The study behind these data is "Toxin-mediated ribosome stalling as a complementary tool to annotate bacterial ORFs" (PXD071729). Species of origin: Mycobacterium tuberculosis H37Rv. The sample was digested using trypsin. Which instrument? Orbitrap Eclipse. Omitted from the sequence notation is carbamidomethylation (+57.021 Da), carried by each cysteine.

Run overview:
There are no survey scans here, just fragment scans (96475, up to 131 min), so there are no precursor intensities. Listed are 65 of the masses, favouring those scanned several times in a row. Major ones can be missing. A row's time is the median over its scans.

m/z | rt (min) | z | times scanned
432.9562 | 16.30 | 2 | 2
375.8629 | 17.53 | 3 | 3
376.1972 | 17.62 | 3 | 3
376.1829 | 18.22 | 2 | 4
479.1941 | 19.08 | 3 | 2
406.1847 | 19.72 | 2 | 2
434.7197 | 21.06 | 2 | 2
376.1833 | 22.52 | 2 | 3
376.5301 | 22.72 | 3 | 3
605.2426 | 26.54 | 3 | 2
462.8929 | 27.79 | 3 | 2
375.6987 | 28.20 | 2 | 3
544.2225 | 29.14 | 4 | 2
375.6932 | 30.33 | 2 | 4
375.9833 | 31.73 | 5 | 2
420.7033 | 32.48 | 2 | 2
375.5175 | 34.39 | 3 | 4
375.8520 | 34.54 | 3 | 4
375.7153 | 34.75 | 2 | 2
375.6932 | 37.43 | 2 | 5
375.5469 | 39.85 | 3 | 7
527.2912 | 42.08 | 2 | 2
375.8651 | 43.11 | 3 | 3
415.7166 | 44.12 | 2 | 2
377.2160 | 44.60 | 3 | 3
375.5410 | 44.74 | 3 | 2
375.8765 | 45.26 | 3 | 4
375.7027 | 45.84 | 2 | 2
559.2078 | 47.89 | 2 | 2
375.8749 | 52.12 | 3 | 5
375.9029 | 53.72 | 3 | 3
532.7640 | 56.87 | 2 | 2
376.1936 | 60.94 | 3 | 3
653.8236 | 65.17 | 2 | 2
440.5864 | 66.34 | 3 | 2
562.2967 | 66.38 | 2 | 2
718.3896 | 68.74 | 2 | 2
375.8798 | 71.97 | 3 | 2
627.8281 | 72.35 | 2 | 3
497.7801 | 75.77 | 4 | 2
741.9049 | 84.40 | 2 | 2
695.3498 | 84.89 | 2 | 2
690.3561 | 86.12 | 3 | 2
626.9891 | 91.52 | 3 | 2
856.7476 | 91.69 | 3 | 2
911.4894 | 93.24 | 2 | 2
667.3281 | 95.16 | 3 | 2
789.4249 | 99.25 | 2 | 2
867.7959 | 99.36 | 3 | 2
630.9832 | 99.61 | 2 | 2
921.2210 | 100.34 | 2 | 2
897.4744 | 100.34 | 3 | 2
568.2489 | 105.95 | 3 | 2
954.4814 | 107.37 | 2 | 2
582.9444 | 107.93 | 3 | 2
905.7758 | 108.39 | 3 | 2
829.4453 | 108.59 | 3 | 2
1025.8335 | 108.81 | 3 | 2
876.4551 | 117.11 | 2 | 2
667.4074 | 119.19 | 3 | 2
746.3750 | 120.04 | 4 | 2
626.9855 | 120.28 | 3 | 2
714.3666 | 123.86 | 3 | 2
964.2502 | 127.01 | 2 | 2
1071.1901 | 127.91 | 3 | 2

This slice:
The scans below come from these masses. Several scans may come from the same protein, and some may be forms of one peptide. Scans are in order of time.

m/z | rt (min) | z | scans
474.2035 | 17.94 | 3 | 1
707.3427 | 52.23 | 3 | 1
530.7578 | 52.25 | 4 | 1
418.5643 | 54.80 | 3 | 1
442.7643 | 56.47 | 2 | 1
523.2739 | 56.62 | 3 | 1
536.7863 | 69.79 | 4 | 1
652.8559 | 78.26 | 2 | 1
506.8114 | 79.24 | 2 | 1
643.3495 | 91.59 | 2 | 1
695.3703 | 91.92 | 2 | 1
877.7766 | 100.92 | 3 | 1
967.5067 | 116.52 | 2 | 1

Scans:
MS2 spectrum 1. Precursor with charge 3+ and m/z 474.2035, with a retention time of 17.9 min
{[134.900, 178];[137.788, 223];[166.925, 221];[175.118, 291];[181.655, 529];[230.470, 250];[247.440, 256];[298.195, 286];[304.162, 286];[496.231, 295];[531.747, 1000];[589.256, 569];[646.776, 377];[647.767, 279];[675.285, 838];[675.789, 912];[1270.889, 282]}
Best match: AGDDAERSDAEER
Match confidence: 99%
Protein: Conserved protein (Rv1628c, O06145)
Peak identities: y1 (175.118), y2 (304.162), y8²⁺ (496.231), y9²⁺ (531.747), y10²⁺ (589.256), y11²⁺ (646.776), y12²⁺ (675.285), y12²⁺ 13C (675.789)

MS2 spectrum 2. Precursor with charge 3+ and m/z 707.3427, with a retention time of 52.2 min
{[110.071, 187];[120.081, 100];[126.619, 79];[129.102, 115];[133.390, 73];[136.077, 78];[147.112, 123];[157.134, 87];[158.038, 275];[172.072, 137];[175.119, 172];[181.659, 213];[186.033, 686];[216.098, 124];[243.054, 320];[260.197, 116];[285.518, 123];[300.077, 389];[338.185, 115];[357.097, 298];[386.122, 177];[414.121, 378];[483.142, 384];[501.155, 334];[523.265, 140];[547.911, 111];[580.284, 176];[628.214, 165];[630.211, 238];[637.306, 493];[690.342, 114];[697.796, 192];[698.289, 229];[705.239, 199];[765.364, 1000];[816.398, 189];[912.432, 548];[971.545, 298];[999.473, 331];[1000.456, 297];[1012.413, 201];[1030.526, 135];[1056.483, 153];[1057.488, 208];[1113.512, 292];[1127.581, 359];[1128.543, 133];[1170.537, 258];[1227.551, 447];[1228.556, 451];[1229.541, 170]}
Best match: SQCHDLAAEHPDKLEELK
Match confidence: 90%
Protein: Possible arylsulfatase AtsA (Aryl-sulfate sulphohydrolase) (Arylsulphatase) (atsA, P95059)
Peak identities: imm. H (110.071), y1-H2O (129.102), y1 (147.112), b2 (216.098), y2 (260.197), b5 (628.214), y8 (971.545), b9 (1012.413)

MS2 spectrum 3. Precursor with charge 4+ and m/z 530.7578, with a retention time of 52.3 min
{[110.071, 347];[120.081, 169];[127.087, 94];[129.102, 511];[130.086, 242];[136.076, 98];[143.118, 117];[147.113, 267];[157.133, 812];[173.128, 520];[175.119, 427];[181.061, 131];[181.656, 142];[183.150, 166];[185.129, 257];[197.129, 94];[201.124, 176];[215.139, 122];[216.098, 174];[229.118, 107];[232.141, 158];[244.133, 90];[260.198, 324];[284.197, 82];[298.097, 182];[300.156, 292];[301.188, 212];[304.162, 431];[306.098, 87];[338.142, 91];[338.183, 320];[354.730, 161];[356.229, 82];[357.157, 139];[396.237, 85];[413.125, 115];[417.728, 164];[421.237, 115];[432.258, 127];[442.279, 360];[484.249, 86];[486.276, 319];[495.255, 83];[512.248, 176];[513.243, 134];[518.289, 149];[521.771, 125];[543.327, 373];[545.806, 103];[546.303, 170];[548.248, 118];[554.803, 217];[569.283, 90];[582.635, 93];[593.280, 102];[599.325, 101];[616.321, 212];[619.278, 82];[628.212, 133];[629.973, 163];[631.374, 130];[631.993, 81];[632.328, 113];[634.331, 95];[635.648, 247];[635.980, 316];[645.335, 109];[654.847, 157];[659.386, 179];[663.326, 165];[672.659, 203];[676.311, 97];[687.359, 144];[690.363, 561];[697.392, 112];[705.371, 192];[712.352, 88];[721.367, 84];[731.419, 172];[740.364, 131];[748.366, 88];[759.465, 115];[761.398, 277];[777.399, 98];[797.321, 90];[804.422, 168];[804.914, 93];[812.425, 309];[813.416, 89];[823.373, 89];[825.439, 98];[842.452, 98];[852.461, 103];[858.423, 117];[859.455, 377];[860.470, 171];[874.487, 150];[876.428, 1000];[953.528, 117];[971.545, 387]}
Same neutral mass as scan 2, in a different charge state and at about the same time. The peaks in common include scan 2's b2, b5, y1, y2 and y8.
Best match: SQCHDLAAEHPDKLEELK
Match confidence: 99%
Protein: Possible arylsulfatase AtsA (Aryl-sulfate sulphohydrolase) (Arylsulphatase) (atsA, P95059)
Peak identities: imm. H (110.071), y1-H2O (129.102), y1-NH3 (130.086), y1 (147.113), b2 (216.098), y2 (260.198), b5-NH3²⁺ (306.098), internal CHD (413.125), y8²⁺ (486.276), y4 (518.289), y9-H2O²⁺ (545.806), y9²⁺ (554.803), b5 (628.212), y5 (631.374), y16³⁺ (635.648), y16³⁺ 13C (635.980), y11²⁺ (654.847), y12²⁺ (690.363), internal PDKLEE (712.352), y6 (759.465), y14²⁺ (804.422), y7 (874.487), y8-H2O (953.528), y8 (971.545)
Probably mixed in: AIDAM[Oxidation]TPIGR/2 at m/z 530.78, with y1 (175.119), b2 (185.129), y2 (232.141), b3 (300.156), y4 (442.279), y5 (543.327), b6 (619.278), y7 (761.398), y8 (876.428)

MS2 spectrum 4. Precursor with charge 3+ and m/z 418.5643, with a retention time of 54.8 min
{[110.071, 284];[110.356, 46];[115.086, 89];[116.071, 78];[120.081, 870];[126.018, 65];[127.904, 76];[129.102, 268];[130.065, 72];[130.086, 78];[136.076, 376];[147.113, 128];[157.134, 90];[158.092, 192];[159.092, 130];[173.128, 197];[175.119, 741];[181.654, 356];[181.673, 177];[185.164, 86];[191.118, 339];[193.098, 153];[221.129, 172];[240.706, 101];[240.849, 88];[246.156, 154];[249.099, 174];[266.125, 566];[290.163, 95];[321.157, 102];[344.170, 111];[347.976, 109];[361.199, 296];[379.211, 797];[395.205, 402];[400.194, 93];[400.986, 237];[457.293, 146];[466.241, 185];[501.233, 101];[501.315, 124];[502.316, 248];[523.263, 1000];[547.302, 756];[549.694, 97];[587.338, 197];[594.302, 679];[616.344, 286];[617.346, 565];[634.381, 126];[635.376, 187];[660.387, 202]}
Best match: HQIPALAGAGYR
Match confidence: 99%
Protein: Epoxide hydrolase B (ephB, I6YC03)
Peak identities: imm. H (110.071), imm. Y (136.076), y1-NH3 (158.092), y1 (175.119), b2-NH3 (249.099), b2 (266.125), y2-NH3 (321.157), b3-H2O (361.199), b3 (379.211), y3 (395.205), y4 (466.241), y5 (523.263), b5 (547.302), y6 (594.302), b6 (660.387)

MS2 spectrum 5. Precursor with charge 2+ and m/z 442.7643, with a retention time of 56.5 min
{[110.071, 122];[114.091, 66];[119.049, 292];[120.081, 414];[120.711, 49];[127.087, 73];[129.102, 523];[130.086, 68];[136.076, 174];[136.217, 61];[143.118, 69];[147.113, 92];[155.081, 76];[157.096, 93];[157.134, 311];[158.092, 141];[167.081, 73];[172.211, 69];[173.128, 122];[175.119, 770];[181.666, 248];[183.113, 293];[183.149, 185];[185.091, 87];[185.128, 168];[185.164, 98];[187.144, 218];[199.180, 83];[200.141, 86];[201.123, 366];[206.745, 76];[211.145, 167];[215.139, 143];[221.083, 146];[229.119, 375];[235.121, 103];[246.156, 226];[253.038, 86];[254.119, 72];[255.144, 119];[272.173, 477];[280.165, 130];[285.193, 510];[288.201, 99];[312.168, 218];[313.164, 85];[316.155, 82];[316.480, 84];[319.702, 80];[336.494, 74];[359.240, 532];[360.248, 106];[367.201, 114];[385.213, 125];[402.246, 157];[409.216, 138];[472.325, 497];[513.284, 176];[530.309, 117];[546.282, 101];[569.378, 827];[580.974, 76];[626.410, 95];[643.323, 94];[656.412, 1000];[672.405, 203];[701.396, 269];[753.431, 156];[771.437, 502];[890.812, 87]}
Best match: LDSPIIAR
Match confidence: 99%
Protein: HTH-type transcriptional regulator LysG (lysG, P9WMF5)
Peak identities: internal SP-CO (157.096), internal IA-CO (157.134), y1-NH3 (158.092), internal SP-H2O (167.081), y1 (175.119), internal PI-CO (183.149), internal SP (185.091), internal IA (185.128), a2 (201.123), internal PI (211.145), b2 (229.119), y2 (246.156), y5²⁺ (285.193), b3 (316.155), y6-H2O²⁺ (319.702), y3 (359.240), y4 (472.325), y5 (569.378), y6 (656.412), y7-H2O (753.431), y7 (771.437)

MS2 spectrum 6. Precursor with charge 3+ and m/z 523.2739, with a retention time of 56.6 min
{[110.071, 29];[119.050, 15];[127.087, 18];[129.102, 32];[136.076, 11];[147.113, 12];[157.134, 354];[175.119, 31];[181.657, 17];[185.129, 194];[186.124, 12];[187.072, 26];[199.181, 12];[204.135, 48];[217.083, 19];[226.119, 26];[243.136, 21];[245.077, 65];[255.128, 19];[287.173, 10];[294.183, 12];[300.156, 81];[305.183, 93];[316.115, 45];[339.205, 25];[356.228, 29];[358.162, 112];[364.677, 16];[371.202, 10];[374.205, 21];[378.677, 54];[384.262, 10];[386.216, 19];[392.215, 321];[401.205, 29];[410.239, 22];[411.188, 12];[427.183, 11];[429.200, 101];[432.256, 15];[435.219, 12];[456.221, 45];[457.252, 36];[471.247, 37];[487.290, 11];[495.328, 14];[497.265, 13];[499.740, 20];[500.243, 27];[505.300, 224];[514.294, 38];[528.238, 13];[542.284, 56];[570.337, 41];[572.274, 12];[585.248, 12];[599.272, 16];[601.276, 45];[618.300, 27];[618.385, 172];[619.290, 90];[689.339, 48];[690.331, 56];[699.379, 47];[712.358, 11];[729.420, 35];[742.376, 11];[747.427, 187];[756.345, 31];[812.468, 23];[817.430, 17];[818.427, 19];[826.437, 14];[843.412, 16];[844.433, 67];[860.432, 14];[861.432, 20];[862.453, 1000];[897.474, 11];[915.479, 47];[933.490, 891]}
Best match: RPSDYHLELAGPGR
Match confidence: 90%
Protein: Epoxide hydrolase B (ephB, I6YC03)
Peak identities: imm. H (110.071), imm. Y (136.076), y1 (175.119), b6²⁺ (378.677), y4 (386.216), b7²⁺ (435.219), b4 (456.221), y5 (457.252), b8²⁺ (499.740), y6 (570.337), b5-H2O (601.276), b5 (619.290), y7 (699.379), b6 (756.345), y8 (812.468)
Probably mixed in: IADELISTGK/2 at m/z 523.79, with y1 (147.113), b2 (185.129), y2 (204.135), b3 (300.156), y3 (305.183), y4 (392.215), b4 (429.200), y5 (505.300), b5 (542.284), y6 (618.385), y7 (747.427), y8 (862.453), y9 (933.490)

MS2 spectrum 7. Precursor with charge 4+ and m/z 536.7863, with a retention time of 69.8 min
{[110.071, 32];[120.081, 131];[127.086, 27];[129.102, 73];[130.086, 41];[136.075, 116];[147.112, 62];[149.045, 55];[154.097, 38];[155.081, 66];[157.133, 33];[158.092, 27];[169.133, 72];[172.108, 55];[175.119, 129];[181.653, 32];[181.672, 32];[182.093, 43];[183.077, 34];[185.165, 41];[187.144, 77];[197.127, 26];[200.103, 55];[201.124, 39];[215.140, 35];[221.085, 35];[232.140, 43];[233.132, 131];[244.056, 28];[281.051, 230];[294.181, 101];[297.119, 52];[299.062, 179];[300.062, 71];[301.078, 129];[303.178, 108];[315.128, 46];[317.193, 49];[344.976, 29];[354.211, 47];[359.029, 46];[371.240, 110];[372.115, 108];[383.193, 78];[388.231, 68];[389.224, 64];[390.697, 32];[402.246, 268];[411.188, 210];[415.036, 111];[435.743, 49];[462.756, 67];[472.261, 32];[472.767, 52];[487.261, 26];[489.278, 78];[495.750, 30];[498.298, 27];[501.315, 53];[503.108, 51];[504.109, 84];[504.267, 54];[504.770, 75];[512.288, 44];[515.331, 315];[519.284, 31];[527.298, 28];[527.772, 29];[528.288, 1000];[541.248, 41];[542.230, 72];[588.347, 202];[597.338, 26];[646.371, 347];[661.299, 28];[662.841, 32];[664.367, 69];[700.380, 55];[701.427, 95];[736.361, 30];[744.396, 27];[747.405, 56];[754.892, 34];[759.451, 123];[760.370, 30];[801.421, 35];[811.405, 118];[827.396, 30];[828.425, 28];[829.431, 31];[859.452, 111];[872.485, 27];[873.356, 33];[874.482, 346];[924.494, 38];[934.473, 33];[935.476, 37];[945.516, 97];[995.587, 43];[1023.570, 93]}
Best match: AITRPTHFVPTTEGFTAAAR
Match confidence: 90%
Protein: HTH-type transcriptional regulator LysG (lysG, P9WMF5)
Peak identities: imm. H (110.071), imm. F (120.081), a2 (157.133), y1-NH3 (158.092), y1 (175.119), y3 (317.193), y4 (388.231), b7²⁺ (389.224), b8²⁺ (462.756), y5 (489.278), b9²⁺ (512.288), b14²⁺ (754.892), b15²⁺ (828.425), b8 (924.494), b9 (1023.570)
Probably mixed in: QADLMIVAGR/2 at m/z 537.29, with b2 (200.103), y2 (232.140), y3 (303.178), b3 (315.128), y4 (402.246), y5 (515.331), y6 (646.371), y7 (759.451), y8 (874.482), y9 (945.516)

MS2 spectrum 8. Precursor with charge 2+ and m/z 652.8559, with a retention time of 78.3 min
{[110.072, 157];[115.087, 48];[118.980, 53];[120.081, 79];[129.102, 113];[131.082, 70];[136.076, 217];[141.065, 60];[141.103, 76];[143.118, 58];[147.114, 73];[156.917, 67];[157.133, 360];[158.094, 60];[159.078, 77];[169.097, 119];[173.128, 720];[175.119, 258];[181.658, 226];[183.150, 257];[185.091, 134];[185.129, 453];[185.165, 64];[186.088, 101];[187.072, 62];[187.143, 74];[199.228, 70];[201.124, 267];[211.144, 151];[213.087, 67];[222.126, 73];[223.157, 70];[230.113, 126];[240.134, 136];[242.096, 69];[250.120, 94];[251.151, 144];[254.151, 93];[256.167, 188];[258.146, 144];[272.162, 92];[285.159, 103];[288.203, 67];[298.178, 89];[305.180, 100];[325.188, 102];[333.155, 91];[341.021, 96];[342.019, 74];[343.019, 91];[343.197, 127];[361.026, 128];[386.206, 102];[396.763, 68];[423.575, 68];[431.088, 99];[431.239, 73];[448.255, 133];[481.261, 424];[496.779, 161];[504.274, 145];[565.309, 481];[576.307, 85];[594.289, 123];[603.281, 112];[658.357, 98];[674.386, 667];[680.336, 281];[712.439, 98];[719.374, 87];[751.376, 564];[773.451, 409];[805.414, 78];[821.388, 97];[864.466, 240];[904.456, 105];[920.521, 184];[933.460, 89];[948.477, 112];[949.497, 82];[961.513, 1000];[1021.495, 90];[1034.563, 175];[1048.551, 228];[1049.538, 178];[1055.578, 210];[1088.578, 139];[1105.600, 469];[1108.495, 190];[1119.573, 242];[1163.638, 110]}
Best match: LAASPLADGSFVR with an M+1 precursor
Match confidence: 99%
Protein: HTH-type transcriptional regulator LysG (lysG, P9WMF5)
Peak identities: imm. F (120.081), a2 (157.133), y1-NH3 (158.094), y1 (175.119), b2 (185.129), internal AAS (230.113), b3 (256.167), internal SPL (298.178), b4-H2O (325.188), b4 (343.197), y9²⁺ (481.261), y5 (565.309), y6 (680.336), y7 (751.376), y8 (864.466), y9 (961.513), y10 (1048.551), y11 (1119.573)

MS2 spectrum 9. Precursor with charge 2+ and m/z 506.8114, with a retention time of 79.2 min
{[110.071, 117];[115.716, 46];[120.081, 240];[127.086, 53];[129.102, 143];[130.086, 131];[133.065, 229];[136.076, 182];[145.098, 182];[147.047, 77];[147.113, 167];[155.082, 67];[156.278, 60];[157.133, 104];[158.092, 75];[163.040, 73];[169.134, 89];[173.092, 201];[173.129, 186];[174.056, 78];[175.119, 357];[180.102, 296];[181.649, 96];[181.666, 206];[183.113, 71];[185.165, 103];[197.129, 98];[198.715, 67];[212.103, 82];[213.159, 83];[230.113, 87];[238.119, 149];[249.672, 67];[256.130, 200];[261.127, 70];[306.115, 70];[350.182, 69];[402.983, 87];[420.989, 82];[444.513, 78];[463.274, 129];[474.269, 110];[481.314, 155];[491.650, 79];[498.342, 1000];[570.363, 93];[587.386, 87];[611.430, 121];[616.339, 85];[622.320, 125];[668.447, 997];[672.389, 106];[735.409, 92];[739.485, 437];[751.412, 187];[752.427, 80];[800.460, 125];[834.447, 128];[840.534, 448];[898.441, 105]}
Best match: ATTAGIPLLR
Match confidence: 99%
Protein: HTH-type transcriptional regulator LysG (lysG, P9WMF5)
Peak identities: a2 (145.098), b2-H2O (155.082), y1-NH3 (158.092), b2 (173.092), y1 (175.119), internal TAG-H2O (212.103), internal TAG (230.113), b3-H2O (256.130), y4-NH3 (481.314), y4 (498.342), y5 (611.430), y6 (668.447), y7 (739.485), y8 (840.534)

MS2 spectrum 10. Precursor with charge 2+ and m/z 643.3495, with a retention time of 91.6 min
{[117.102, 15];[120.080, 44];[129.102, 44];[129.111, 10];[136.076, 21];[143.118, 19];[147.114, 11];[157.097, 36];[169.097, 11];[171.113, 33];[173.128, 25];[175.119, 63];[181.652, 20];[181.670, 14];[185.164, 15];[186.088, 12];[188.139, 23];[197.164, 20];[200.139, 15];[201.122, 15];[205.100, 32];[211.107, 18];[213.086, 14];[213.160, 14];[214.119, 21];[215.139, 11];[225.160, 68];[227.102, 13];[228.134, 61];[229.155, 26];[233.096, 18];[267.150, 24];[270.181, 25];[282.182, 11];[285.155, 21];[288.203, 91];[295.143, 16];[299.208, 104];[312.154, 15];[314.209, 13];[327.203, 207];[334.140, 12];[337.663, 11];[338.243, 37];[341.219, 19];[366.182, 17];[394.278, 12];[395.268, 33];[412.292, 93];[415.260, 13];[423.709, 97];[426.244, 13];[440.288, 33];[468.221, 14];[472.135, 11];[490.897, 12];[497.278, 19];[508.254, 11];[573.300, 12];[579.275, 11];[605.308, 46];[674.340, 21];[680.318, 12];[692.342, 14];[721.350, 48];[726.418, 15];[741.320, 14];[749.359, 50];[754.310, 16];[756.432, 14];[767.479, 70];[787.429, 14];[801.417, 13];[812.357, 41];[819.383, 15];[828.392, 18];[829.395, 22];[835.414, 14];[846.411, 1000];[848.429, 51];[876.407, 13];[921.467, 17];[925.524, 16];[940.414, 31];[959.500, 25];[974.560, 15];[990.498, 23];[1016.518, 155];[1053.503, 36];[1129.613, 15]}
Best match: GVIGLPGSPFGER
Match confidence: 99%
Protein: Epoxide hydrolase B (ephB, I6YC03)
Peak identities: imm. F (120.080), a2 (129.102), internal IG-CO (143.118), b2 (157.097), internal IG (171.113), y1 (175.119), internal VI-CO (185.164), internal VI (213.160), b3 (270.181), a4 (299.208), b4 (327.203), internal FGE (334.140), y6-H2O²⁺ (337.663), y7-H2O²⁺ (366.182), a5 (412.292), y8²⁺ (423.709), b5 (440.288), y4 (508.254), y5 (605.308), y6 (692.342), y7 (749.359), y8-H2O (828.392), y8-NH3 (829.395), y8 (846.411), b10 (925.524), y9 (959.500), y10 (1016.518), y11 (1129.613)

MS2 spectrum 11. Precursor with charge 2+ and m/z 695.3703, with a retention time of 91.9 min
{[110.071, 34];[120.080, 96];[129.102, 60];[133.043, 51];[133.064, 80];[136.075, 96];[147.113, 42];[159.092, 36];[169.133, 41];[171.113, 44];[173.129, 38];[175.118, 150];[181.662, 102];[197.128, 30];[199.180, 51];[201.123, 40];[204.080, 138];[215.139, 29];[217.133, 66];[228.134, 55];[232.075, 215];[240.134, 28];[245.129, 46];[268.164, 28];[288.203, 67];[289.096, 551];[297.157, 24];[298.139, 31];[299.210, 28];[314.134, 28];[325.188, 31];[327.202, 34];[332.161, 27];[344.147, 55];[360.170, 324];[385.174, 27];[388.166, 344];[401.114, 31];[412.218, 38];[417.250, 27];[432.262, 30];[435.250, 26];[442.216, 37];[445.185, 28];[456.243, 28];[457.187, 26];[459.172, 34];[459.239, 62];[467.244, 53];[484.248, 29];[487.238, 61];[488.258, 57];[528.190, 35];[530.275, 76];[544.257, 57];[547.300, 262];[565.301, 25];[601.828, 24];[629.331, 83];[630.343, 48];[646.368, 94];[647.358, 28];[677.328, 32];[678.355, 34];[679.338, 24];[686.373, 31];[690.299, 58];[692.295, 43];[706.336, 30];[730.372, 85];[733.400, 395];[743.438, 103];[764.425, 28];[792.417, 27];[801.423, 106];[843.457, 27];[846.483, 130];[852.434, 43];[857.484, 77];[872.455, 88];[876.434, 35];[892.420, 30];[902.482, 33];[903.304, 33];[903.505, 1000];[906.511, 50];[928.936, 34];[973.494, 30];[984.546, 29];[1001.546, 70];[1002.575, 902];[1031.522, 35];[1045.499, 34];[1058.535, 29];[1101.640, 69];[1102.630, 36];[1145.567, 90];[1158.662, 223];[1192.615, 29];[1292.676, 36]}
Best match: CAGVVGISVPFAGR
Match confidence: 99%
Protein: Epoxide hydrolase B (ephB, I6YC03)
Peak identities: imm. F (120.080), a1 (133.043), internal VP-CO (169.133), internal GI (171.113), internal IS-CO (173.129), y1 (175.118), internal VP (197.128), internal IS (201.123), a2 (204.080), internal PF-CO (217.133), internal AGV (228.134), b2 (232.075), internal PF (245.129), b3 (289.096), internal AGVV (327.202), a4 (360.170), b4 (388.166), a5 (459.239), b5 (487.238), y5-NH3 (530.275), b6 (544.257), y5 (547.300), y6 (646.368), y7 (733.400), y8 (846.483), y9 (903.505), y10 (1002.575), y11 (1101.640), y12 (1158.662)

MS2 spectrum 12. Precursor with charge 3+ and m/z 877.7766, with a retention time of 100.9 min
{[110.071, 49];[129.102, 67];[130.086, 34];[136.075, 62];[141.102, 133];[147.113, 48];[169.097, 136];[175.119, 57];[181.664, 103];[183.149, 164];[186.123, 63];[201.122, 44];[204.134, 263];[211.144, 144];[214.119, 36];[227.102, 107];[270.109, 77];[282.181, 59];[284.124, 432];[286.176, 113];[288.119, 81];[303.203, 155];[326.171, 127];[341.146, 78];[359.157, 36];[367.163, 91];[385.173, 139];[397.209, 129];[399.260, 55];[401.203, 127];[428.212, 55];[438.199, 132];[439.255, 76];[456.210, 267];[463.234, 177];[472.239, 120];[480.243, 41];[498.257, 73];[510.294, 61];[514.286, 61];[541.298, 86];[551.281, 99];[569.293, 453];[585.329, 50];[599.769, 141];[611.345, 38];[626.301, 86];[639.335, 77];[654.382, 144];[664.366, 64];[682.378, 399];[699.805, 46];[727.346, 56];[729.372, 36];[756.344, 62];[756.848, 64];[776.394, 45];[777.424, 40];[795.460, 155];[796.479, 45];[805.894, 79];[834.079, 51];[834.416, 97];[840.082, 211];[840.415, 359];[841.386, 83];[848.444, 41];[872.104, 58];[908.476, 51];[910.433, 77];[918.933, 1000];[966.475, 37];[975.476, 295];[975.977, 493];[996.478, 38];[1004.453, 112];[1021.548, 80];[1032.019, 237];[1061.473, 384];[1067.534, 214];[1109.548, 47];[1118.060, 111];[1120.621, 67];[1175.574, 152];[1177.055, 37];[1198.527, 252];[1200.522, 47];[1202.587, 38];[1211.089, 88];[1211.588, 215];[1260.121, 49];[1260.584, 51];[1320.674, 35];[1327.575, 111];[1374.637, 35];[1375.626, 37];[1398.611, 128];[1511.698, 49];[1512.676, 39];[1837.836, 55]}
Best match: IPADTALLPEVLAEHGYNTYCVGK
Match confidence: 99%
Protein: Possible arylsulfatase AtsA (Aryl-sulfate sulphohydrolase) (Arylsulphatase) (atsA, P95059)
Peak identities: imm. H (110.071), y1-H2O (129.102), y1-NH3 (130.086), imm. Y (136.075), internal PA-CO (141.102), y1 (147.113), internal PA (169.097), a2 (183.149), y2-H2O (186.123), y2 (204.134), b2 (211.144), internal PE (227.102), internal ADT-H2O (270.109), b3 (282.181), internal PAD (284.124), y3-NH3 (286.176), internal ADT (288.119), y3 (303.203), internal PEV (326.171), internal ADTA (359.157), internal PADT (385.173), b4 (397.209), internal TALL (399.260), internal DTAL (401.203), internal LPEV (439.255), internal PADTA (456.210), y4 (463.234), b5-H2O (480.243), b5 (498.257), internal PEVLA (510.294), a6 (541.298), b6-H2O (551.281), b6 (569.293), y10²⁺ (599.769), y5 (626.301), internal PEVLAE (639.335), a7 (654.382), b7-H2O (664.366), b7 (682.378), y12²⁺ (699.805), y6 (727.346), y13²⁺ (756.344), y13²⁺ 13C (756.848), b8 (795.460), y14²⁺ (805.894), y23³⁺ (840.082), y23³⁺ 13C (840.415), y7 (841.386), p-NH3³⁺ (872.104), y16²⁺ (918.933), y17-H2O²⁺ (966.475), y17²⁺ (975.476), y17²⁺ 13C (975.977), y8 (1004.453), b10 (1021.548), y18²⁺ (1032.019), y9 (1061.473), y19²⁺ (1067.534), y20-NH3²⁺ (1109.548), y20²⁺ (1118.060), b11 (1120.621), y21²⁺ (1175.574), y10 (1198.527), y22-NH3²⁺ (1202.587), y22²⁺ (1211.089), y22²⁺ 13C (1211.588), y11 (1327.575), y12 (1398.611), y13 (1511.698)

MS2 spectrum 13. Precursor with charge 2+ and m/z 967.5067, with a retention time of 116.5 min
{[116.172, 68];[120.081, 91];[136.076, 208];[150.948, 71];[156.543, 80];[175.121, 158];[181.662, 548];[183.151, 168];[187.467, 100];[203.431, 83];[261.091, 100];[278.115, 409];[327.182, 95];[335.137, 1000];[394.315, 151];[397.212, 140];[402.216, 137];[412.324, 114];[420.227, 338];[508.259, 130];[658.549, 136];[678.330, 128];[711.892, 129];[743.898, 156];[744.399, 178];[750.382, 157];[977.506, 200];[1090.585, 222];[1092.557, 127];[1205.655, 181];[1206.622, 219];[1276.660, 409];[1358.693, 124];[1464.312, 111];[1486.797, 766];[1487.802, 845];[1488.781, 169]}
Best match: YNGLPLADLNLLETMTR
Match confidence: 99%
Protein: Possible arylsulfatase AtsA (Aryl-sulfate sulphohydrolase) (Arylsulphatase) (atsA, P95059)
Peak identities: imm. Y (136.076), y1 (175.121), b2-NH3 (261.091), b2 (278.115), b3 (335.137), internal PLAD (397.212), y4 (508.259), y13²⁺ (743.898), y13²⁺ 13C (744.399), y6 (750.382), y8 (977.506), y9 (1090.585), y11 (1276.660), y13 (1486.797), y13 13C (1487.802)

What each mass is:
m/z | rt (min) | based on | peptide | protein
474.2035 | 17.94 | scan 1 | AGDDAERSDAEER | Conserved protein (O06145)
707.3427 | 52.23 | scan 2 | SQCHDLAAEHPDKLEELK | atsA
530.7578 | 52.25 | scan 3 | SQCHDLAAEHPDKLEELK | atsA
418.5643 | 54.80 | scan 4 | HQIPALAGAGYR | ephB
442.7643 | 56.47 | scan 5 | LDSPIIAR | lysG
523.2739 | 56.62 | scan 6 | RPSDYHLELAGPGR | ephB
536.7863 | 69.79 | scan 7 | AITRPTHFVPTTEGFTAAAR | lysG
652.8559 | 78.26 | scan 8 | LAASPLADGSFVR with an M+1 precursor | lysG
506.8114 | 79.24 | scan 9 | ATTAGIPLLR | lysG
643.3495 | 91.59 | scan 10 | GVIGLPGSPFGER | ephB
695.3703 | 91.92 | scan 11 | CAGVVGISVPFAGR | ephB
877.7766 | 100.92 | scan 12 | IPADTALLPEVLAEHGYNTYCVGK | atsA
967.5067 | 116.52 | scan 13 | YNGLPLADLNLLETMTR | atsA

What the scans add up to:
- Scans 2, 3, 12 and 13: 3 peptides of Possible arylsulfatase AtsA (Aryl-sulfate sulphohydrolase) (Arylsulphatase) (atsA, P95059). These scans cover residues 118-141, 547-564 and 574-590 of its 787 residues.
- Scans 4, 6, 10 and 11: 4 peptides of Epoxide hydrolase B (ephB, I6YC03). These scans cover residues 45-56 and 121-161 of its 356 residues.
- Scans 5, 7, 8 and 9: 4 peptides of HTH-type transcriptional regulator LysG (lysG, P9WMF5). These scans cover residues 61-70, 213-232, 244-256 and 273-280 of its 303 residues.